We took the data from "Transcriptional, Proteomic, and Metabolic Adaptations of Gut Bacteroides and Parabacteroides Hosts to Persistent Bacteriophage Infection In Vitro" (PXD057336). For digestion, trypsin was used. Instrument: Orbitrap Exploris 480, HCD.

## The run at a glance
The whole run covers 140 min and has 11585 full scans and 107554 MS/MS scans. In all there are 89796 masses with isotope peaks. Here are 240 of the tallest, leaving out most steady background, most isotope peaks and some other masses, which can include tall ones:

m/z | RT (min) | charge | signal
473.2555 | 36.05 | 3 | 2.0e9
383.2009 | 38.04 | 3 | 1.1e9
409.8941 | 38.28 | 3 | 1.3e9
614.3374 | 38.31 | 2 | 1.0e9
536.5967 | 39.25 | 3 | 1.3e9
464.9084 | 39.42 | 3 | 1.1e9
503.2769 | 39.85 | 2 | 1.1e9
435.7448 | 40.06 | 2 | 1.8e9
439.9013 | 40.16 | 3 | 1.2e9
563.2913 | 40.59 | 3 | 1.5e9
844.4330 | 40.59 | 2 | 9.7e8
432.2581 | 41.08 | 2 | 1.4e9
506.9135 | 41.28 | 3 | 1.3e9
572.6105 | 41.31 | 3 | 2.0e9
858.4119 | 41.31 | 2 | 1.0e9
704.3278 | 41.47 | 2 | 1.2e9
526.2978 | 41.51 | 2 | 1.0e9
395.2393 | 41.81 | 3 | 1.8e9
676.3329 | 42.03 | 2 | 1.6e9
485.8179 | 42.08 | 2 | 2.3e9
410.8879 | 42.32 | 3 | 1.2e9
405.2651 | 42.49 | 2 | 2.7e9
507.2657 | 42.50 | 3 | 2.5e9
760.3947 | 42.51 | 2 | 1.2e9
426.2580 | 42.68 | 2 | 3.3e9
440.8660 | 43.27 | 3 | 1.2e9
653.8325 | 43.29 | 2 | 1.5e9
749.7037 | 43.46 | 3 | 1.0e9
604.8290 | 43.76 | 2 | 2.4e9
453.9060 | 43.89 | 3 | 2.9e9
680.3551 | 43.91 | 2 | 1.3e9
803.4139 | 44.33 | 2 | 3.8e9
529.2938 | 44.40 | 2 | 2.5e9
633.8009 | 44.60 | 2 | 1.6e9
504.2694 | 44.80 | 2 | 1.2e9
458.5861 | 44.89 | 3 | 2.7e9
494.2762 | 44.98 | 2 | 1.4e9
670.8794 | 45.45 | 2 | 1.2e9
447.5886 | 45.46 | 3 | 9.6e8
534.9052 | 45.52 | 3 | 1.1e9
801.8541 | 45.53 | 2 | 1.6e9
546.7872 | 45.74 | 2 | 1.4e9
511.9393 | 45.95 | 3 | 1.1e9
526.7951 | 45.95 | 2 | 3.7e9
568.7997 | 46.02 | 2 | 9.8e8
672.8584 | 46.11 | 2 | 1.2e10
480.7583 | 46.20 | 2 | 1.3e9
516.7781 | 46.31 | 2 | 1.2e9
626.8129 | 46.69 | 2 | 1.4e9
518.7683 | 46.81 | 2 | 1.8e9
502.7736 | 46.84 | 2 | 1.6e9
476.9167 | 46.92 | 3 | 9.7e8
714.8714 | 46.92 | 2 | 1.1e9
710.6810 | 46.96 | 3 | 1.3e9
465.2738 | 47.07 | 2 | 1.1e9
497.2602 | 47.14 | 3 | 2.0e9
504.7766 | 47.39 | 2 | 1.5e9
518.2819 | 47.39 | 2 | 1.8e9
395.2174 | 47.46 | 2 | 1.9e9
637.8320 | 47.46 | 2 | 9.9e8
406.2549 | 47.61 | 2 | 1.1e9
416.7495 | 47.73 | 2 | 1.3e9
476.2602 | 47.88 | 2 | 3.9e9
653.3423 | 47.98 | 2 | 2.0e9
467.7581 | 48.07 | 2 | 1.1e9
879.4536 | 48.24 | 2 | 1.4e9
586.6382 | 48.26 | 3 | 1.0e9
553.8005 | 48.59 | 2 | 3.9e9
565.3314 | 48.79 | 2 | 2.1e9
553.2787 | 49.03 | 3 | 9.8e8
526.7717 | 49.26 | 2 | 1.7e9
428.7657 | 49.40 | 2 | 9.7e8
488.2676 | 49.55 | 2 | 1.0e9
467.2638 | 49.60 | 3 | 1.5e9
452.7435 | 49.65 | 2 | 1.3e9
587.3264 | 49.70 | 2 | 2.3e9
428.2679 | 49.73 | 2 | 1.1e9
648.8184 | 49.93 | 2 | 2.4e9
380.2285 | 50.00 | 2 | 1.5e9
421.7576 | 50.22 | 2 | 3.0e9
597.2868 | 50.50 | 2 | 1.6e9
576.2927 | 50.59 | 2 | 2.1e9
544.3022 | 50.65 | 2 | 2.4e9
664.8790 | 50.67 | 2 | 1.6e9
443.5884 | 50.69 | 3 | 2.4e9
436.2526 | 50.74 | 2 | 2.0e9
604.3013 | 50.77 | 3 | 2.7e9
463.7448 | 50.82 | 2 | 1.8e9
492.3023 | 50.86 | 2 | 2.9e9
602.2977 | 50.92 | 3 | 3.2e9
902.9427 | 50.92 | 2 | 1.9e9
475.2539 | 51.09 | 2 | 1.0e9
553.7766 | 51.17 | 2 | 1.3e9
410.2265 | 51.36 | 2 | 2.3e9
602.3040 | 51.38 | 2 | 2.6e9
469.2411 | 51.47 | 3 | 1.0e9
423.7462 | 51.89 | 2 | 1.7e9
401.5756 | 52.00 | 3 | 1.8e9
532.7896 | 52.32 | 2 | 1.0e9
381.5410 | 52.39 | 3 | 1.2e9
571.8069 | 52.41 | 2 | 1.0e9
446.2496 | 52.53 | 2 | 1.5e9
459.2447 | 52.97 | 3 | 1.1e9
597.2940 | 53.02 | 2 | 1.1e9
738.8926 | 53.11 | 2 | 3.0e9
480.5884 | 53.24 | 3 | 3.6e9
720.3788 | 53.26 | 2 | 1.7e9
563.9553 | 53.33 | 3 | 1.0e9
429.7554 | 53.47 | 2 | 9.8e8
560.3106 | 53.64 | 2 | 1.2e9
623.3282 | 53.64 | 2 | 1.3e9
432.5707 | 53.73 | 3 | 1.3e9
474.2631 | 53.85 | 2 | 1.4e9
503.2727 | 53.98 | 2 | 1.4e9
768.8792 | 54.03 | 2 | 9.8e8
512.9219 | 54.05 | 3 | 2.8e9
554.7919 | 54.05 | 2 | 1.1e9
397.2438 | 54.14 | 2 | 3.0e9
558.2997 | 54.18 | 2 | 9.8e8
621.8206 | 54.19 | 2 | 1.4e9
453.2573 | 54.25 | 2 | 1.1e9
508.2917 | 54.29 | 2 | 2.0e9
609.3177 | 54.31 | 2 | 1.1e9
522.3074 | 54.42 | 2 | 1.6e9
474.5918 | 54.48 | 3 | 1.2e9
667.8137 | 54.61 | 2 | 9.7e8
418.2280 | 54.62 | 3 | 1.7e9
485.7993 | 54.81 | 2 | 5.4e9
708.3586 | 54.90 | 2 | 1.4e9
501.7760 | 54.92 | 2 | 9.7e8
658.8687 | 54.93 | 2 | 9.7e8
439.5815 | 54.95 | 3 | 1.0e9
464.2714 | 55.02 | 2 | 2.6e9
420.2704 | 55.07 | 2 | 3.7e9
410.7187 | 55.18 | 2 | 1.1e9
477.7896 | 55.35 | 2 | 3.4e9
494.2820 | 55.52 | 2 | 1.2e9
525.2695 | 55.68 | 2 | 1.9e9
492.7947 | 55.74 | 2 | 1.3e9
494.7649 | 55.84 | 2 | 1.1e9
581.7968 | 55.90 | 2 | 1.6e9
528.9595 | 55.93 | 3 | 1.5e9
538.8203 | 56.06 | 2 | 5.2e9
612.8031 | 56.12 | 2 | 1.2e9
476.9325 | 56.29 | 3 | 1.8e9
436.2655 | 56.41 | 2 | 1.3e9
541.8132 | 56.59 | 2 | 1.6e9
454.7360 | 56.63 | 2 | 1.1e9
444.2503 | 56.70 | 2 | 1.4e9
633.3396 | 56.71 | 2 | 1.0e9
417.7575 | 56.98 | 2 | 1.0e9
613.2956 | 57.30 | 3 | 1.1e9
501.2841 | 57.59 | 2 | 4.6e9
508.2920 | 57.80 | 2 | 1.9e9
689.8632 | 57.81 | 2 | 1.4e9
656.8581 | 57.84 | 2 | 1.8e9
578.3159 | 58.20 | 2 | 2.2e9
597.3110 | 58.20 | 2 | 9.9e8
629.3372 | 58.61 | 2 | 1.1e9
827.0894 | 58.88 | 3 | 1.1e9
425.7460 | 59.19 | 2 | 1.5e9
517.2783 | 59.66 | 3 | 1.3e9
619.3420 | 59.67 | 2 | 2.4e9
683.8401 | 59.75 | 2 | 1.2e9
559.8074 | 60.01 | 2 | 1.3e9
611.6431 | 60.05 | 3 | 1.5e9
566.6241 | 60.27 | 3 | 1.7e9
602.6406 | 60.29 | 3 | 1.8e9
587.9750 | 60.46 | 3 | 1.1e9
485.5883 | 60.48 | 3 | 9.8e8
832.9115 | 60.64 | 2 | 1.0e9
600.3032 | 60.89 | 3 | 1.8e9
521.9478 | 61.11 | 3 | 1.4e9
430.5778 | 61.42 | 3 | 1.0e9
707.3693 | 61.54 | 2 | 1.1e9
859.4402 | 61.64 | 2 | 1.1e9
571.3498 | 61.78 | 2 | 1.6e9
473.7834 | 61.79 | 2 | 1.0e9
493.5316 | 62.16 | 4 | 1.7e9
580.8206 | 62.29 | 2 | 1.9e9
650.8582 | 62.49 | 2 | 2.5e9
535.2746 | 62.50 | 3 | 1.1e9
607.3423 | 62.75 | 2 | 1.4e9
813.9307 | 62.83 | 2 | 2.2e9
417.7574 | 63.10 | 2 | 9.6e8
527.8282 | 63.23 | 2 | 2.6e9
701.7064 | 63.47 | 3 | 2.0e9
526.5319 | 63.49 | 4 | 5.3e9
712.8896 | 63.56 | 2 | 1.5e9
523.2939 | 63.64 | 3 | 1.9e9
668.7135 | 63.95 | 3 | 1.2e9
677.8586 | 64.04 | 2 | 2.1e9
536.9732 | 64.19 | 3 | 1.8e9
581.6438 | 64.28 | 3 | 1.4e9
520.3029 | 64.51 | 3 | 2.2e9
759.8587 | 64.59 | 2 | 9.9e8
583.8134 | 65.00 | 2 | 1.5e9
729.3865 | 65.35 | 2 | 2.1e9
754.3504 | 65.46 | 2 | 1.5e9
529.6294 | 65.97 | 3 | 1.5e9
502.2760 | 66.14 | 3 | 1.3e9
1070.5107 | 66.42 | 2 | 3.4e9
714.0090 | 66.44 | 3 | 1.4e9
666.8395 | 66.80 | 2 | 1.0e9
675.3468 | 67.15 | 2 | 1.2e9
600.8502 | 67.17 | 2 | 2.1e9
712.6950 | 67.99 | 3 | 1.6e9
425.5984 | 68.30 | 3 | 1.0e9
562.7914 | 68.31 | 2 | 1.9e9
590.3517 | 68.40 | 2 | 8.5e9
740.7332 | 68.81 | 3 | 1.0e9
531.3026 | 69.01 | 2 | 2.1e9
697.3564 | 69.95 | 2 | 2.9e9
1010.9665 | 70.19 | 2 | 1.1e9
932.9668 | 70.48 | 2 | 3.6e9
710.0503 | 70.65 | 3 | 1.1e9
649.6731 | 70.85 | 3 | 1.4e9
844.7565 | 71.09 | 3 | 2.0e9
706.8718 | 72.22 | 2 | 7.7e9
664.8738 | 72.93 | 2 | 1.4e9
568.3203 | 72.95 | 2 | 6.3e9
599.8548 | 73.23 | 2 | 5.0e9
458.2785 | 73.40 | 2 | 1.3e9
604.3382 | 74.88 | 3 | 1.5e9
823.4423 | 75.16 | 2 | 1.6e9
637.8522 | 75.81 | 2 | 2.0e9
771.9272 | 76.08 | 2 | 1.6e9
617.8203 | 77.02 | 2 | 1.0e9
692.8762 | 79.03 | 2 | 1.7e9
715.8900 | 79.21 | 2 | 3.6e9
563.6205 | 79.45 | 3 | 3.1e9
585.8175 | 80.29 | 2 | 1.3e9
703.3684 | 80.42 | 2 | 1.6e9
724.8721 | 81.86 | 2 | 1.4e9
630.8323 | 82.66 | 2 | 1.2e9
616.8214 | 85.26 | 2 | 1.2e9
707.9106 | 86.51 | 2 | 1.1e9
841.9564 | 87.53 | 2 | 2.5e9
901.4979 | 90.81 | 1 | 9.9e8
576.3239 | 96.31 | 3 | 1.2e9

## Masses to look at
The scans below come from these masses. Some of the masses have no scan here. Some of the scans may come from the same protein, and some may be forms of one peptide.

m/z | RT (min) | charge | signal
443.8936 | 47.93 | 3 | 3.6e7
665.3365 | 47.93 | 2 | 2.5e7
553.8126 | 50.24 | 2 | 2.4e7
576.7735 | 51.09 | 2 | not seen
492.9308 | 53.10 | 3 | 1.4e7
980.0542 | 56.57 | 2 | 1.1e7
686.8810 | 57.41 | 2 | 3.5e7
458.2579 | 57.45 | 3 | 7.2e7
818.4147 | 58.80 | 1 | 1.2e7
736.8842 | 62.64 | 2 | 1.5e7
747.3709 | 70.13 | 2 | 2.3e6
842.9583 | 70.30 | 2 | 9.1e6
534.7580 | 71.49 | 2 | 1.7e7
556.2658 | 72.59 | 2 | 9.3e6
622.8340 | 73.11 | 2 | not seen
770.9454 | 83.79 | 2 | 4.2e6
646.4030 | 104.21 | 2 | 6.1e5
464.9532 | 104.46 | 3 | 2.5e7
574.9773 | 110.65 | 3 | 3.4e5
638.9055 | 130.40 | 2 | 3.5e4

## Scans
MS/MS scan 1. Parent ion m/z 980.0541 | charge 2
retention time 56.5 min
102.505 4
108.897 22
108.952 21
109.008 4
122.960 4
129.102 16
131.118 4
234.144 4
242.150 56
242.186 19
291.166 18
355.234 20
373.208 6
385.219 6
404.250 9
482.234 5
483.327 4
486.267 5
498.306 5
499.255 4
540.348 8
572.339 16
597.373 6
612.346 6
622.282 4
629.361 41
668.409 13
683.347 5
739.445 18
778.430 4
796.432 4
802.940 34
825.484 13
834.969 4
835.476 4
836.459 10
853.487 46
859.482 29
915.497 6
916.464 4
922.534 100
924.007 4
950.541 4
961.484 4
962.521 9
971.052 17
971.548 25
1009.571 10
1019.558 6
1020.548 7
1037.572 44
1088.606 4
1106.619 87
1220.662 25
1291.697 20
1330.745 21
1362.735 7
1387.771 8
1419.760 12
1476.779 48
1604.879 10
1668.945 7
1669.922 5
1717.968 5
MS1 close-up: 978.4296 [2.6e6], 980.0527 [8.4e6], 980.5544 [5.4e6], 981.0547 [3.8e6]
Ion assignments:
129.102,y1-18
234.144,y2
242.150,b2
242.186,internal IK
291.166,y3
355.234,b3
404.250,y4
483.327,b4
540.348,b5
572.339,y6
597.373,b6
629.361,y7
668.409,b7
739.445,b8
778.430,b17(2+)
802.940,y18(2+)
825.484,y9
834.969,b18(2+)
835.476,b9-18
836.459,b9-17
853.487,b9
859.482,y19(2+)
922.534,y10
950.541,b10
971.052,precursor-18(2+)
971.548,precursor-17(2+)
1009.571,y11
1019.558,b11-18
1020.548,b11-17
1037.572,b11
1088.606,y12-18
1106.619,y12
1220.662,y13
1291.697,y14
1330.745,b14
1362.735,y15
1387.771,b15
1419.760,y16
1476.779,y17
1604.879,y18
1668.945,b18
1717.968,y19
Top hit: LQIKGGAANPSPPVGPALGSK
Confidence: very strong, 99%
Source protein: Large ribosomal subunit protein uL11 (rplK, A0A3E4L209, Bacteroides intestinalis)

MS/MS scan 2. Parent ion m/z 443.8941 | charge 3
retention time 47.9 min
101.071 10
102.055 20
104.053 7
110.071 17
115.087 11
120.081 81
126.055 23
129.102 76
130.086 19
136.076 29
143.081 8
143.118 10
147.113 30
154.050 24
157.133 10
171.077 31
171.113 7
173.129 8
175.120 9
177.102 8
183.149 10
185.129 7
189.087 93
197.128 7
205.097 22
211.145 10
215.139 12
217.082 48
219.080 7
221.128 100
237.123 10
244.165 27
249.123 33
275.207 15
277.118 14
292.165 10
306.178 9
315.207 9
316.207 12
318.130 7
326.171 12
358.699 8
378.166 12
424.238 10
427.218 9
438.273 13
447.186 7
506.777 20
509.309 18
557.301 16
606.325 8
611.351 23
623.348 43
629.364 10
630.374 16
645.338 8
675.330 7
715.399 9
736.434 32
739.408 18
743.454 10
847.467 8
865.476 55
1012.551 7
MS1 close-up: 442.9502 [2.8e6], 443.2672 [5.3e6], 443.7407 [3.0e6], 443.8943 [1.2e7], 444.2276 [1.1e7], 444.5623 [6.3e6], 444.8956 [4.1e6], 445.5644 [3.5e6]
Ion assignments:
102.055,immonium E
120.081,immonium F
129.102,y1-18
130.086,y1-17
136.076,immonium Y
147.113,y1
189.087,a2
217.082,b2
221.128,internal TF-28
249.123,internal TF
275.207,y2
277.118,internal FE
292.165,internal YK
318.130,b3
378.166,internal ETF
424.238,y7-18(2+)
438.273,y3
447.186,b4-18
506.777,y8(2+)
509.309,y4
557.301,y9(2+)
606.325,y5-17
623.348,y5
736.434,y6
847.467,y7-18
865.476,y7
1012.551,y8
Top hit: SETFEINAYKK
Confidence: very strong, 99%
Source protein: 3-isopropylmalate dehydratase small subunit (leuD, A0A414L7V0, Bacteroides intestinalis)

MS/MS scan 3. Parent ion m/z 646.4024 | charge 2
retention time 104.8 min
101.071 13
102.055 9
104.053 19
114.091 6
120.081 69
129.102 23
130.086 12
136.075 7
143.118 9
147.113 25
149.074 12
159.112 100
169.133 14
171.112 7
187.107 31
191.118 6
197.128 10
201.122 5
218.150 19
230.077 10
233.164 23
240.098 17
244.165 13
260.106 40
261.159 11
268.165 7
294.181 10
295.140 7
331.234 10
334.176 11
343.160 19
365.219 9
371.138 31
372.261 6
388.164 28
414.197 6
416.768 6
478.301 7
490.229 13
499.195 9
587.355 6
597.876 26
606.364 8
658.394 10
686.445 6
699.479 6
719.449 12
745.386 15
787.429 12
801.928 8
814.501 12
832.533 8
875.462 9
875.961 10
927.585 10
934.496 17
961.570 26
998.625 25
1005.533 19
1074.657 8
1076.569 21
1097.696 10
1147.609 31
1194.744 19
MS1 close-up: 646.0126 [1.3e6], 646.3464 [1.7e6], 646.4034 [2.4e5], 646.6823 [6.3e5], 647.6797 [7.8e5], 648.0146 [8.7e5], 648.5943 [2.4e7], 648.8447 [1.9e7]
Ion assignments:
101.071,immonium Q
102.055,immonium E
129.102,y1-18
130.086,y1-17
147.113,y1
201.122,y2-17
218.150,y2
268.165,internal PVA
294.181,b3
331.234,y3
365.219,b4
478.301,b5
597.876,y11(2+)
606.364,b6
686.445,y6
719.449,b7
814.501,y7
832.533,b8
927.585,y8
961.570,b9
998.625,y9
1074.657,b10
1097.696,y10
1194.744,y11
Top hit: PPVAIQLLELAK
Confidence: very strong, 99%
Source protein: Large ribosomal subunit protein uL11 (rplK, A0A3E4L209, Bacteroides intestinalis)

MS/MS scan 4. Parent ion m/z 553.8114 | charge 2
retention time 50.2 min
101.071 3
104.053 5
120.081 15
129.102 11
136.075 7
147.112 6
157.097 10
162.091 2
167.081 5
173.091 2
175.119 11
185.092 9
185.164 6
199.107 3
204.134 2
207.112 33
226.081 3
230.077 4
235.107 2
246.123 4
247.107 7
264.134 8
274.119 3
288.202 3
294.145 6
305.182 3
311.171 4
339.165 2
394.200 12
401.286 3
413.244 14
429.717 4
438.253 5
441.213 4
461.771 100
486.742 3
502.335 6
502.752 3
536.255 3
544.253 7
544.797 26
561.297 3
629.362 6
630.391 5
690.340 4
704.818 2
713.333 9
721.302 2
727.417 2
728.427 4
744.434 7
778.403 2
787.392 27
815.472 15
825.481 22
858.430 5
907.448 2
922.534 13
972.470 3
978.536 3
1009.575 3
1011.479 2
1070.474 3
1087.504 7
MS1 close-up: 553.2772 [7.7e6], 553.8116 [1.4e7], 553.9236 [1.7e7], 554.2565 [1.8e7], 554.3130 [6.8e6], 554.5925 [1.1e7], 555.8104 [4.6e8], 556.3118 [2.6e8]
Relative to scan 1, this peptide measures about 852.49 Da lighter. Recurring here: that scan's y7, y9, y10 and y11. Moved by the same mass: scan 1's b11 to 185.092 (b2 here).
Ion assignments:
129.102,y1-18
147.112,y1
157.097,a2
167.081,b2-18
185.092,b2
264.134,b3-18
413.244,y9(2+)
461.771,y10(2+)
629.362,y7
728.427,y8
825.481,y9
922.534,y10
1009.575,y11
Top hit: PSPPVGPALGSK
Confidence: very strong, 99%
Source protein: Large ribosomal subunit protein uL11 (rplK, A0A3E4L209, Bacteroides intestinalis)

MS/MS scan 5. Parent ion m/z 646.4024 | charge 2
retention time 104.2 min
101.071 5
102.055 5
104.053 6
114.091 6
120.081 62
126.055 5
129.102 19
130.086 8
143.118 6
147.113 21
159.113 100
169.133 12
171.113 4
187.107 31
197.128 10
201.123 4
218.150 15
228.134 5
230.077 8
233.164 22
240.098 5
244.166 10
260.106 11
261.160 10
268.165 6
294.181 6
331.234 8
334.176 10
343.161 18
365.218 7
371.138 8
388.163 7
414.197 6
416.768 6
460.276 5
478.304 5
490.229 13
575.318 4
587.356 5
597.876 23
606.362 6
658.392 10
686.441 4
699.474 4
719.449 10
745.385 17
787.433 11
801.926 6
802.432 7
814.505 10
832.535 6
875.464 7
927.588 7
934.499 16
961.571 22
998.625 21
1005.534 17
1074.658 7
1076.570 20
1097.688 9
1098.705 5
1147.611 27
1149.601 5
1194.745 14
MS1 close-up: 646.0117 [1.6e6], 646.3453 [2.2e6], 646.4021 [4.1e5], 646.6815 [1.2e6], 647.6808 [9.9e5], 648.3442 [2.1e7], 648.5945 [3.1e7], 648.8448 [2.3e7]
Same precursor as scan 3. The peaks in common include that scan's y3, y6, y7, y8, y9, y10, y11 and y11(2+).
Ion assignments:
101.071,immonium Q
102.055,immonium E
129.102,y1-18
130.086,y1-17
147.113,y1
201.123,y2-17
218.150,y2
268.165,internal PVA
294.181,b3
331.234,y3
365.218,b4
460.276,y4
478.304,b5
597.876,y11(2+)
606.362,b6
686.441,y6
719.449,b7
814.505,y7
832.535,b8
927.588,y8
961.571,b9
998.625,y9
1074.658,b10
1097.688,y10
1194.745,y11
Top hit: PPVAIQLLELAK
Confidence: very strong, 99%
Source protein: Large ribosomal subunit protein uL11 (rplK, A0A3E4L209, Bacteroides intestinalis)

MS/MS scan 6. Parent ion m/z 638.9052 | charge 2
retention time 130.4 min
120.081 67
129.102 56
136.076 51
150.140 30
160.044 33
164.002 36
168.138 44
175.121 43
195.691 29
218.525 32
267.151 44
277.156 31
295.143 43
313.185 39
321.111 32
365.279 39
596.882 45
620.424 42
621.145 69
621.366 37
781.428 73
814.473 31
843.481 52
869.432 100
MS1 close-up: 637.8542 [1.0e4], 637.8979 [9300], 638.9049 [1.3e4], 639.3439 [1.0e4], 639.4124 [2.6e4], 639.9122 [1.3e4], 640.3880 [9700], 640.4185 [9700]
Ion assignments: nothing assigned
Top hit: no peptide assigned

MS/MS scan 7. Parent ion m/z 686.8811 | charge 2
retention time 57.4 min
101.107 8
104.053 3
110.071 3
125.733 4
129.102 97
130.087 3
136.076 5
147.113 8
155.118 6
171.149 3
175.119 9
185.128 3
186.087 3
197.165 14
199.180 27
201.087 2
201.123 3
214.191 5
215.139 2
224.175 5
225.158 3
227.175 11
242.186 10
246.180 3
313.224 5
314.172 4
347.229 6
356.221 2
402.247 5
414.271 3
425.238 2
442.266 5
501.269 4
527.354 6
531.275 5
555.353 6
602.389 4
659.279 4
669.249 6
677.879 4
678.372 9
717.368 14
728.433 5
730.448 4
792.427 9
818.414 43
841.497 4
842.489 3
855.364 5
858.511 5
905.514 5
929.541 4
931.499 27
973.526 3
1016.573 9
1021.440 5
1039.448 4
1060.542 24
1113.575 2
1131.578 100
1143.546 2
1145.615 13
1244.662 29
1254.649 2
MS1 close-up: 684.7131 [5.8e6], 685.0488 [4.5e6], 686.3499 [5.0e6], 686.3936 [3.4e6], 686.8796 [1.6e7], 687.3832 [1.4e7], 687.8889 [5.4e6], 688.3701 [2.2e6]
Ion assignments:
101.107,a1
175.119,y1
185.128,internal IA
201.087,internal AE
214.191,a2
215.139,internal IT
224.175,b2-18
225.158,b2-17
242.186,b2
313.224,b3
314.172,internal IAE
402.247,y3
414.271,a4
425.238,b4-17
442.266,b4
527.354,a5
555.353,b5
677.879,precursor-18(2+)
678.372,precursor-17(2+)
717.368,y5
818.414,y6
931.499,y7
1060.542,y8
1113.575,y9-18
1131.578,y9
1244.662,y10
Top hit: KIAEITWEQVR
Confidence: very strong, 99%
Source protein: Large ribosomal subunit protein uL11 (rplK, A0A3E4L209, Bacteroides intestinalis)
Apparently also in the isolation window: LIESAQQAAITVK, 2+, precursor 686.40. Ions: y1 147.113, b2 227.175, y2 246.180, y3 347.229, y6 602.389, y7 730.448, y9 929.541, y10 1016.573, y11 1145.615

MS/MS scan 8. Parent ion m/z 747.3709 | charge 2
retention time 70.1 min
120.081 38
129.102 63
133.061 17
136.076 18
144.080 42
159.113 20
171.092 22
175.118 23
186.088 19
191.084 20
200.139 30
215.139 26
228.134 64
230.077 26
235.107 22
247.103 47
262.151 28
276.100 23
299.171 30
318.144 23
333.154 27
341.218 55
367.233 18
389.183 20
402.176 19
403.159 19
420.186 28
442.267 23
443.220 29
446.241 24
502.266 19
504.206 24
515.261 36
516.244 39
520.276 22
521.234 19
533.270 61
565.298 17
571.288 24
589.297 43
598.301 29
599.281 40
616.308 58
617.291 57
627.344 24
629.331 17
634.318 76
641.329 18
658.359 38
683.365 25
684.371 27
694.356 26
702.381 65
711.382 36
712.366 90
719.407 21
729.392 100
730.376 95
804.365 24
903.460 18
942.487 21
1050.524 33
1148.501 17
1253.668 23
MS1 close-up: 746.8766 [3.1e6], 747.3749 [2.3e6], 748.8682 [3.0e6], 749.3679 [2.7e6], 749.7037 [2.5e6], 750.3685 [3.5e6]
Ion assignments:
120.081,immonium F
133.061,y1
191.084,a2
230.077,y2-17
247.103,y2
276.100,b3
389.183,b4
443.220,y4
502.266,y9(2+)
565.298,b11-18(2+)
571.288,b6-18
589.297,b6
629.331,y12-17(2+)
694.356,y13-18(2+)
903.460,b9
1050.524,b10
Top hit: SMGITVKGEFPVNN via the M+1 peak
Confidence: strong, 90%
Source protein: Large ribosomal subunit protein uL11 (rplK, A0A3E4L209, Bacteroides intestinalis)

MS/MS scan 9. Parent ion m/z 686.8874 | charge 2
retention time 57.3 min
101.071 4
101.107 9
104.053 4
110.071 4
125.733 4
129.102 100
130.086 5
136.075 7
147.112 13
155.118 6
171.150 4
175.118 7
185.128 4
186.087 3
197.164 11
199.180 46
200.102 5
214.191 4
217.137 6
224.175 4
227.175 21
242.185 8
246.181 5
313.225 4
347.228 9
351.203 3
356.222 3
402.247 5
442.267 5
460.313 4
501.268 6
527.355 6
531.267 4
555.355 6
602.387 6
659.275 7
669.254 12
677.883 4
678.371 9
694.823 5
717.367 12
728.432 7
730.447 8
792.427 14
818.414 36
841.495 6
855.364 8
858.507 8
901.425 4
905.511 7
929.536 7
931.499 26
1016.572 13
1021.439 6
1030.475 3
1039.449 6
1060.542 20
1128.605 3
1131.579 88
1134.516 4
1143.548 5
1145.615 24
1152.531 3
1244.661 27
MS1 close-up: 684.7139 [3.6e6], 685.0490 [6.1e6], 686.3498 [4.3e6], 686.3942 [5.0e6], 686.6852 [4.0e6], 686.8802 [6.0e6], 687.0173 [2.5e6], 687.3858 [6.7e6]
Same precursor as scan 7 and at about the same time. Recurring here: scan 7's y1, y3, y5, y6, y7, y8, y9 and y10.
Ion assignments:
101.071,immonium Q
101.107,a1
175.118,y1
214.191,a2
224.175,b2-18
242.185,b2
313.225,b3
402.247,y3
442.267,b4
527.355,a5
555.355,b5
677.883,precursor-18(2+)
678.371,precursor-17(2+)
717.367,y5
818.414,y6
931.499,y7
1060.542,y8
1131.579,y9
1244.661,y10
Top hit: KIAEITWEQVR
Confidence: strong, 90%
Source protein: Large ribosomal subunit protein uL11 (rplK, A0A3E4L209, Bacteroides intestinalis)
Apparently also in the isolation window: LIESAQQAAITVK, 2+, precursor 686.40. Ions: y1 147.112, b2 227.175, y2 246.181, y3 347.228, y4 460.313, y6 602.387, y7 730.447, y8 858.507, y9 929.536, y10 1016.572, y11 1145.615

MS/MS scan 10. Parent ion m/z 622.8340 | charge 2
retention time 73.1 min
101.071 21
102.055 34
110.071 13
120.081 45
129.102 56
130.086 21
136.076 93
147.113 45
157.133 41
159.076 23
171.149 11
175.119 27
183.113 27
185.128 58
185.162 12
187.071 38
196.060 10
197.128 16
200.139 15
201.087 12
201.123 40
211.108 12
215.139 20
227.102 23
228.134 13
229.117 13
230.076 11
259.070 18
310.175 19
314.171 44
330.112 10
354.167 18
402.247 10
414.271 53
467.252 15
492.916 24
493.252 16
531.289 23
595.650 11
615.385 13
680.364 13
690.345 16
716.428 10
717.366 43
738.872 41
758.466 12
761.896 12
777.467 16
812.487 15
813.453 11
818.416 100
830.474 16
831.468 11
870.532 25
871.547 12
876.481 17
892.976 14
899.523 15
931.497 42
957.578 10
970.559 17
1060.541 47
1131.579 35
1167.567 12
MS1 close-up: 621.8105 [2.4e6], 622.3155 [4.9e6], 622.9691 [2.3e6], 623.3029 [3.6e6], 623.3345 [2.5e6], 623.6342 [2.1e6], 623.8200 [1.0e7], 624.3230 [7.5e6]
Compared with scan 7, this peptide measures about 128.09 Da lighter. The peaks in common include scan 7's y1, y3, y5, y6, y7, y8 and y9. Moved by the same mass: scan 7's b3 to 185.128 (b2 here), b4 to 314.171 (b3 here).
Ion assignments:
101.071,immonium Q
102.055,immonium E
157.133,a2
175.119,y1
185.128,b2
314.171,b3
402.247,y3
531.289,y4
717.366,y5
818.416,y6
931.497,y7
1060.541,y8
1131.579,y9
Top hit: IAEITWEQVR
Confidence: very strong, 99%
Source protein: Large ribosomal subunit protein uL11 (rplK, A0A3E4L209, Bacteroides intestinalis)

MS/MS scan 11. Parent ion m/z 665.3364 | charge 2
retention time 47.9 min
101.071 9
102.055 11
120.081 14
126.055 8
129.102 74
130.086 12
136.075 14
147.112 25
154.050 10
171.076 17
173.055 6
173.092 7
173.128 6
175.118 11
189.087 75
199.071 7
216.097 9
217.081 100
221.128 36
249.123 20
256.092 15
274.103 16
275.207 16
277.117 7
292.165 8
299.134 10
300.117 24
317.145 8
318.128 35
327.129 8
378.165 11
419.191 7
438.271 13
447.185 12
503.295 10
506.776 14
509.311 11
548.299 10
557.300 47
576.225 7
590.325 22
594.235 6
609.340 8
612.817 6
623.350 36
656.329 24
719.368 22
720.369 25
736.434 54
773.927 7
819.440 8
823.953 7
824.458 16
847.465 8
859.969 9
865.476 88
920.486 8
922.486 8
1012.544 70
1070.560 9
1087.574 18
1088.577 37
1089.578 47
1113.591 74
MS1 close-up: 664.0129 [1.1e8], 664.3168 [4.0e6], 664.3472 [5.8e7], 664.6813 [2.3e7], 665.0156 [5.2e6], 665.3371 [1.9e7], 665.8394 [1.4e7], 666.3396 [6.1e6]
The same neutral mass as scan 2, in a different charge state and at about the same time. Shared peaks include that scan's y3, y4, y5, y6, y7, y8, y8(2+) and y9(2+).
Ion assignments:
102.055,immonium E
120.081,immonium F
129.102,y1-18
130.086,y1-17
136.075,immonium Y
147.112,y1
189.087,a2
199.071,b2-18
217.081,b2
221.128,internal TF-28
249.123,internal TF
275.207,y2
277.117,internal FE
292.165,internal YK
300.117,b3-18
318.128,b3
378.165,internal ETF
438.271,y3
447.185,b4-18
506.776,y8(2+)
509.311,y4
548.299,y9-18(2+)
557.300,y9(2+)
576.225,b5-18
594.235,b5
612.817,y10-18(2+)
623.350,y5
656.329,precursor-18(2+)
736.434,y6
847.465,y7-18
865.476,y7
1012.544,y8
1113.591,y9
Top hit: SETFEINAYKK
Confidence: very strong, 99%
Source protein: 3-isopropylmalate dehydratase small subunit (leuD, A0A414L7V0, Bacteroides intestinalis)

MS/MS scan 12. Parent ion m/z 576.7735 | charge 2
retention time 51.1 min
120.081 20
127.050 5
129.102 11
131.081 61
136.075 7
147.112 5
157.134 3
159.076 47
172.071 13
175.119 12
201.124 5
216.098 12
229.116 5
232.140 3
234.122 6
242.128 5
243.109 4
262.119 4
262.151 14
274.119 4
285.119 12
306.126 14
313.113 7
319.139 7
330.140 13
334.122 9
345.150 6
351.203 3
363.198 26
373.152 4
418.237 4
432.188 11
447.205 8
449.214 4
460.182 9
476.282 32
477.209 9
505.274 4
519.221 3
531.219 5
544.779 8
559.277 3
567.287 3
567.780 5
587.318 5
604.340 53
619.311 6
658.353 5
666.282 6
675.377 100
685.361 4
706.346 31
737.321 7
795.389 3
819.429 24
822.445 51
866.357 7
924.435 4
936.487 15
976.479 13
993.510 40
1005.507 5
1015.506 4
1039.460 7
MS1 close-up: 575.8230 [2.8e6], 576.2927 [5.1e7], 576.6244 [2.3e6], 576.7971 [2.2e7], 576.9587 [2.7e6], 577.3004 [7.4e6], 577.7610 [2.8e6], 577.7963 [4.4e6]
Ion assignments:
175.119,y1
232.140,y2
306.126,a2
334.122,b2
418.237,y4
447.205,b3
505.274,y5
544.779,precursor-64(2+)
619.311,y6
706.346,y7
819.429,y8
1005.507,y9
Top hit: M[Oxidation]WLSNSSVGR
Confidence: strong, 90%
Source protein: Succinate dehydrogenase/fumarate reductase cytochrome b subunit (DW712_13510, A0A3E4I975, Bacteroides intestinalis)
Apparently also in the isolation window: SAGNFAQLTSR, 2+, precursor 576.29. Ions: b2 159.076, b3 216.098, y2 262.151, b4 330.140, y3 363.198, y4 476.282, b5 477.209, y5 604.340, y6 675.377, y7 822.445, y8 936.487, y9 993.510

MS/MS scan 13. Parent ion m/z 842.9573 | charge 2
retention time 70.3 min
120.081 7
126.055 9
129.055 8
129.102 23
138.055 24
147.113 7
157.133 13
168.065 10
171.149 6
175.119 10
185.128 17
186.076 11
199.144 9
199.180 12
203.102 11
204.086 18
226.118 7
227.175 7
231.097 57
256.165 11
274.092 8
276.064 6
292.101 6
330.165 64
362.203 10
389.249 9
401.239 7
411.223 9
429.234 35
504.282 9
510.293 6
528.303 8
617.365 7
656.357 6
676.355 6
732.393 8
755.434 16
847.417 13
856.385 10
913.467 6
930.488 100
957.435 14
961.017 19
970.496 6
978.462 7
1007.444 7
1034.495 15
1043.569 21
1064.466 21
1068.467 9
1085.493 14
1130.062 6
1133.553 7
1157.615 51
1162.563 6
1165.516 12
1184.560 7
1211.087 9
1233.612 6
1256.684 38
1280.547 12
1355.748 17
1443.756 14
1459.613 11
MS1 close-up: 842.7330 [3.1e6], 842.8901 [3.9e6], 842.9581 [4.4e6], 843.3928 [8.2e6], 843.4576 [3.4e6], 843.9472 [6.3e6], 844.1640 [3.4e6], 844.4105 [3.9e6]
Ion assignments:
129.102,y1-18
147.113,y1
171.149,internal VV-28
199.144,internal VV
203.102,a2
231.097,b2
330.165,b3
362.203,y3
401.239,a4
411.223,b4-18
429.234,b4
510.293,b5-18
528.303,b5
755.434,b7
913.467,y8-17
930.488,y8
1043.569,y9
1157.615,y10
1256.684,y11
1355.748,y12
Top hit: TEVVVNLPEQTITNK
Confidence: very strong, 99%
Source protein: 3-isopropylmalate dehydratase small subunit (leuD, A0A414L7V0, Bacteroides intestinalis)
Apparently also in the isolation window: IAALKEQFESQDTGC[Carbamidomethyl]DDIDLTR, 3+, precursor 842.40. Ions: y1 175.119, b2 185.128, b3 256.165, y3 389.249, y5 617.365, y7 847.417, y8 1007.444, y9 1064.466, y10 1165.516, y11 1280.547

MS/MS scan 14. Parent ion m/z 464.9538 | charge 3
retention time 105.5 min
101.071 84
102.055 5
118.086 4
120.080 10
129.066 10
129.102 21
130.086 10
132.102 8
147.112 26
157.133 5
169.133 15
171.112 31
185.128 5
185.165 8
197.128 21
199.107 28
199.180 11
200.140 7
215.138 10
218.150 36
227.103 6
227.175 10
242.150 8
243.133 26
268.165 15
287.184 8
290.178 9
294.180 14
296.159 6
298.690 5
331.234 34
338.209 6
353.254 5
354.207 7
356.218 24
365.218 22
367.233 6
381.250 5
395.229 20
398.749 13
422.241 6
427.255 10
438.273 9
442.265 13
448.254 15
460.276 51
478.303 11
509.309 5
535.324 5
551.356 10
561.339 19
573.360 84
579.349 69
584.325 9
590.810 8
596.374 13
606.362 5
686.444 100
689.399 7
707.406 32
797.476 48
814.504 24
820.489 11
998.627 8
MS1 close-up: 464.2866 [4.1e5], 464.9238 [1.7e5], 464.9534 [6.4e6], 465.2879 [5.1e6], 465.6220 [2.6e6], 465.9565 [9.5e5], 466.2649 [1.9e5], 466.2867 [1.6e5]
Compared with scan 3, this peptide measures about 101.05 Da heavier. Recurring here: that scan's y1, y2, y3, y6, y7 and y9. Shifted by that mass: that scan's b3 to 395.229 (b4 here), b5 to 579.349 (b6 here), b6 to 707.406 (b7 here), b7 to 820.489 (b8 here).
Ion assignments:
101.071,immonium Q
102.055,immonium E
129.102,y1-18
130.086,y1-17
147.112,y1
157.133,internal AI-28
169.133,internal PV-28
171.112,a2
185.128,internal AI
197.128,internal PV
199.107,b2
199.180,internal LL-28
200.140,y2-18
215.138,internal LE-28
218.150,y2
227.175,internal LL
242.150,internal IQ
243.133,internal LE
268.165,a3
287.184,y5(2+)
294.180,internal PPV
296.159,b3
331.234,y3
338.209,internal LLE-18
356.218,internal LLE
365.218,internal PPVA
367.233,a4
381.250,internal PVAI
395.229,b4
398.749,y7-18(2+)
427.255,internal LELA
442.265,y4-18
448.254,b5-18
460.276,y4
478.303,internal PPVAI
509.309,internal PVAIQ
551.356,a6
561.339,b6-18
573.360,y5
579.349,b6
606.362,internal PPVAIQ
686.444,y6
689.399,b7-18
707.406,b7
797.476,y7-17
814.504,y7
820.489,b8
998.627,y9
Top hit: TPPVAIQLLELAK
Confidence: very strong, 99%
Source protein: Large ribosomal subunit protein uL11 (rplK, A0A3E4L209, Bacteroides intestinalis)

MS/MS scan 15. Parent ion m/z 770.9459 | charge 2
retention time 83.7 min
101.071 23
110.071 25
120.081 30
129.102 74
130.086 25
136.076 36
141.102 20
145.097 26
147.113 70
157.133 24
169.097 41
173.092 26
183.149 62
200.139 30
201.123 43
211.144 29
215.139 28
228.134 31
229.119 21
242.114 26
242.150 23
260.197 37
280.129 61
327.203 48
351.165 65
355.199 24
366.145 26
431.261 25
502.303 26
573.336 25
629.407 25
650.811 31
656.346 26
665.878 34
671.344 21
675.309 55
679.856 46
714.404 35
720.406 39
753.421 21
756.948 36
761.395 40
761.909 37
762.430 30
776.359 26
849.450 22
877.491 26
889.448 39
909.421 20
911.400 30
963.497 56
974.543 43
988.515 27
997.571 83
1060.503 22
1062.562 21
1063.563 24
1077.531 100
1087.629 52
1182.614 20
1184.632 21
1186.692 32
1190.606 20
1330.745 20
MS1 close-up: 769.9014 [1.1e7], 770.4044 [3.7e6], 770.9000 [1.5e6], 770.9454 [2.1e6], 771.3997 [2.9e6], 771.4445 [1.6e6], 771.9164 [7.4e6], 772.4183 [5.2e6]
Ion assignments: nothing assigned
Top hit: unknown
Some peaks fit a peptide that may have been co-isolated: ALGAELVLTPGADGMK, 2+, precursor 771.91. Ions: y1 147.113, b3 242.150, y7 675.309, y8 776.359, y9 889.448, y10 988.515

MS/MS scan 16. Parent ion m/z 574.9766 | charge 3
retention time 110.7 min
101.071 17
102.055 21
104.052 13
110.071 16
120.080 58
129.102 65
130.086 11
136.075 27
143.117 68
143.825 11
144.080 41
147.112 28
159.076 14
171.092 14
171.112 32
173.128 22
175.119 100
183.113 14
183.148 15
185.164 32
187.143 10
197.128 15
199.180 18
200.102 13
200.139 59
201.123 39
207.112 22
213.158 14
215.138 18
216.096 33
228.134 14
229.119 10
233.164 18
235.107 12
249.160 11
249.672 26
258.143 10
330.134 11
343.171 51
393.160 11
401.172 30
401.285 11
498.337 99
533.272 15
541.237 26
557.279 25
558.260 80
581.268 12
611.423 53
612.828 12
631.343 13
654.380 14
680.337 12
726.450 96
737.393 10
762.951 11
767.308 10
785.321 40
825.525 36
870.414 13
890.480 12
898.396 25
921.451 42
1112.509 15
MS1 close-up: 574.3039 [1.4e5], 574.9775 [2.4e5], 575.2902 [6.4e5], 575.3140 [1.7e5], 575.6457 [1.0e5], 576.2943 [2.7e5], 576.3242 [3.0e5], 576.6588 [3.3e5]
Ion assignments: nothing assigned
Top hit: unassigned

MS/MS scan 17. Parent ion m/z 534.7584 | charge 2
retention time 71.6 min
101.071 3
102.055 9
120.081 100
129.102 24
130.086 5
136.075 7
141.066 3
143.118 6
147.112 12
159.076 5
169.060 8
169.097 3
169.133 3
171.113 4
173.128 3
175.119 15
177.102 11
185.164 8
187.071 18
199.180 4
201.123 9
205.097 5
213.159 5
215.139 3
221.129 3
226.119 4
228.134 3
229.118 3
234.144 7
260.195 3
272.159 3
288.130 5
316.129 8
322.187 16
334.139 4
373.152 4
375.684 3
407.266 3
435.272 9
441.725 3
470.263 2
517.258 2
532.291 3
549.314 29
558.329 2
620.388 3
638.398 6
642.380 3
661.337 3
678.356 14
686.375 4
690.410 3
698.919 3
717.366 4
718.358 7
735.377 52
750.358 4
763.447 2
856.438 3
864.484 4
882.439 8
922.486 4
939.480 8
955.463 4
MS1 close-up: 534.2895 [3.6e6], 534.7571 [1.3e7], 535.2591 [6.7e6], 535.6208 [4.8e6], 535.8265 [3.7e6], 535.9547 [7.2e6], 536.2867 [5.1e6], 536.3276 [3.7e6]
Ion assignments:
102.055,a1
120.081,immonium F
159.076,a2
169.060,b2-18
175.119,y1
177.102,internal GF-28
187.071,b2
205.097,internal GF
228.134,internal NL
316.129,b3-18
322.187,y2
334.139,b3
373.152,b4-18
435.272,y3
441.725,y7(2+)
532.291,y4-17
549.314,y4
678.356,y5
717.366,y6-18
735.377,y6
882.439,y7
Top hit: EGFGENLFR
Confidence: very strong, 99%
Source protein: 3-isopropylmalate dehydratase small subunit (leuD, A0A414L7V0, Bacteroides intestinalis)

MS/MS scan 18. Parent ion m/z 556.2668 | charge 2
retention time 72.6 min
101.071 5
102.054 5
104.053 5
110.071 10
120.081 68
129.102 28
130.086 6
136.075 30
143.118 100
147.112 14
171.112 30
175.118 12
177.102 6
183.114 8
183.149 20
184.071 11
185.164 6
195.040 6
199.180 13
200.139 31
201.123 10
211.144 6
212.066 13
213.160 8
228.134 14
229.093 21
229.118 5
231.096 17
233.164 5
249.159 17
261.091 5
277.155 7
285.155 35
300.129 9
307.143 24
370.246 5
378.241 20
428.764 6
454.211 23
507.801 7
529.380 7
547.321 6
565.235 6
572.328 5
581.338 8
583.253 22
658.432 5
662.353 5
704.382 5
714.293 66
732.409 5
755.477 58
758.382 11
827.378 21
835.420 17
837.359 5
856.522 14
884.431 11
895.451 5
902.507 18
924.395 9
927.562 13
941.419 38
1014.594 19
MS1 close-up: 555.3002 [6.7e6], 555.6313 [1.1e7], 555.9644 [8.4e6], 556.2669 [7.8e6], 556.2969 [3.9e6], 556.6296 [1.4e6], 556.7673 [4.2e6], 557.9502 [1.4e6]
Ion assignments:
102.054,immonium E
104.053,immonium M
120.081,immonium F
129.102,y1-18
130.086,y1-17
143.118,a2
147.112,y1
171.112,b2
200.139,internal IN-28
228.134,internal IN
261.091,internal ME
285.155,b3
307.143,y2
454.211,y3
583.253,y4
714.293,y5
827.378,y6
924.395,y7-17
941.419,y7
Top hit: GINIMEFC[Carbamidomethyl]K
Confidence: very strong, 99%
Source protein: Large ribosomal subunit protein uL11 (rplK, A0A3E4L209, Bacteroides intestinalis)
Apparently also in the isolation window: NNAGFFSATPELLKR, 3+, precursor 555.63. Ions: y1 175.118, b2 229.093, b3 300.129, y4 529.380, y6 755.477, y7 856.522, y8 927.562, y9 1014.594

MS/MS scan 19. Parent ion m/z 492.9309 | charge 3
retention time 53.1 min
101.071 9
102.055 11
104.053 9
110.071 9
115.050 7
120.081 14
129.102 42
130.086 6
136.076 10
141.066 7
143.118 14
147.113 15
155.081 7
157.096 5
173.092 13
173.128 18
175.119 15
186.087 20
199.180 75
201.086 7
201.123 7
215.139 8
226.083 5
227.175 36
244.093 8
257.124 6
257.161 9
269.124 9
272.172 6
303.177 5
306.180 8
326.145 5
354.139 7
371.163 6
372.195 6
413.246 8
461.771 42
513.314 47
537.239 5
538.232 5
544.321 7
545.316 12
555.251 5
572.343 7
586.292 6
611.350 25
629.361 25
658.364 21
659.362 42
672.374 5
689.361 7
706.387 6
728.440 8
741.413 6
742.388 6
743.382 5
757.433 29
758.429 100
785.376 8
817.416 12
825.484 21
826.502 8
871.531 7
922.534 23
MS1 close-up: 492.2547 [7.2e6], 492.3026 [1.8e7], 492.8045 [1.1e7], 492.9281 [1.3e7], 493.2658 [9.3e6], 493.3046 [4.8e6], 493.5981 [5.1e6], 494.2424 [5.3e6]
Against scan 4, the neutral mass is about 370.16 Da heavier. Recurring here: scan 4's y1, y7, y9, y9(2+), y10 and y10(2+). Shifted by that mass: that scan's b2 to 555.251 (b7 here).
Ion assignments:
115.050,b2
129.102,y1-18
130.086,y1-17
147.113,y1
186.087,b3
257.124,b4
306.180,y7-18(2+)
354.139,b5-17
371.163,b5
413.246,y9(2+)
461.771,y10(2+)
537.239,b7-18
555.251,b7
572.343,y6
611.350,y7-18
629.361,y7
825.484,y9
922.534,y10
Top hit: GGAANPSPPVGPALGSK
Confidence: very strong, 99%
Source protein: Large ribosomal subunit protein uL11 (rplK, A0A3E4L209, Bacteroides intestinalis)

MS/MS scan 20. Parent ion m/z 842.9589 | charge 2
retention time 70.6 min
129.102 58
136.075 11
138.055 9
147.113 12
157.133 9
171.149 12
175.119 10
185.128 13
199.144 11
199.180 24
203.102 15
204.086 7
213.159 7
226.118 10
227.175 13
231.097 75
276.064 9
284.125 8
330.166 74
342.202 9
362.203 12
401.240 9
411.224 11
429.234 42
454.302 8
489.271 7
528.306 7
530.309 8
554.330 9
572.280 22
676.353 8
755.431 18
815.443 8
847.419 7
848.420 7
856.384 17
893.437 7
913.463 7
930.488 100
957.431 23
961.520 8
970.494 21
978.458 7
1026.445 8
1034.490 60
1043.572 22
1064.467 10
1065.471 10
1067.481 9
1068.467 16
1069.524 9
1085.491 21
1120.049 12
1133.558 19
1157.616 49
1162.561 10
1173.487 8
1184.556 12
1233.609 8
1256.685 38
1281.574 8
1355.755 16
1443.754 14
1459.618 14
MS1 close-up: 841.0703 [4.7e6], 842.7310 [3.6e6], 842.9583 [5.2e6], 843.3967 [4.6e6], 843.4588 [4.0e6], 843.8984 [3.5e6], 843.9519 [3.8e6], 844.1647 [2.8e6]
Same precursor as scan 13 and at about the same time. Recurring here: that scan's b7, y1, y3, y8, y9, y10, y11 and y12.
Ion assignments:
129.102,y1-18
147.113,y1
171.149,internal VV-28
199.144,internal VV
203.102,a2
231.097,b2
330.166,b3
362.203,y3
401.240,a4
411.224,b4-18
429.234,b4
528.306,b5
755.431,b7
913.463,y8-17
930.488,y8
1043.572,y9
1157.616,y10
1256.685,y11
1355.755,y12
Top hit: TEVVVNLPEQTITNK
Confidence: very strong, 99%
Source protein: 3-isopropylmalate dehydratase small subunit (leuD, A0A414L7V0, Bacteroides intestinalis)
Apparently also in the isolation window: ILDC[Carbamidomethyl]VQTGYM[Oxidation]LNDK, 2+, precursor 843.39. Ions: b2 227.175, b3 342.202, y7 856.384, y8 957.431, y9 1085.491, y10 1184.556, y12 1459.618

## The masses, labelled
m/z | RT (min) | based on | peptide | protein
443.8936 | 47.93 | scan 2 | SETFEINAYKK | leuD
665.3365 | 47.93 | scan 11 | SETFEINAYKK | leuD
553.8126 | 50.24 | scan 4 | PSPPVGPALGSK | rplK
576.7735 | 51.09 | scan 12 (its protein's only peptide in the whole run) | M[Oxidation]WLSNSSVGR | Succinate dehydrogenase/fumarate reductase cytochrome b subunit (A0A3E4I975) (rests on one peptide)
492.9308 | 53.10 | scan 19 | GGAANPSPPVGPALGSK | rplK
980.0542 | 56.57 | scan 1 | LQIKGGAANPSPPVGPALGSK | rplK
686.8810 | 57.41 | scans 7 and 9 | KIAEITWEQVR | rplK
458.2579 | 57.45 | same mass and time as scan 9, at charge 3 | KIAEITWEQVR | rplK
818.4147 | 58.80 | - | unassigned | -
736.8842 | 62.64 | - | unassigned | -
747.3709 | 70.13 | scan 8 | SMGITVKGEFPVNN via the M+1 peak | rplK
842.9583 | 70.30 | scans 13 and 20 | TEVVVNLPEQTITNK | leuD
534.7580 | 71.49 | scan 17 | EGFGENLFR | leuD
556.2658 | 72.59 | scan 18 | GINIMEFC[Carbamidomethyl]K | rplK
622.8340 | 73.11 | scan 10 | IAEITWEQVR | rplK
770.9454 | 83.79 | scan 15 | unassigned | -
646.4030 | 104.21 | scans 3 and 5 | PPVAIQLLELAK | rplK
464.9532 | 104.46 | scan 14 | TPPVAIQLLELAK | rplK
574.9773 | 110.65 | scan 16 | unassigned | -
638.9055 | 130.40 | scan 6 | unassigned | -

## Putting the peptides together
- Scans 1, 3, 4, 5, 7, 8, 9, 10, 14, 18 and 19: 9 peptides of Large ribosomal subunit protein uL11 (rplK, A0A3E4L209, Bacteroides intestinalis). These scans cover residues 11-40, 72-84, 96-106 and 134-147 of its 147 residues.
- Scans 2, 11, 13, 17 and 20: 3 peptides of 3-isopropylmalate dehydratase small subunit (leuD, A0A414L7V0, Bacteroides intestinalis). These scans cover residues 37-45, 139-153 and 158-168 of its 197 residues.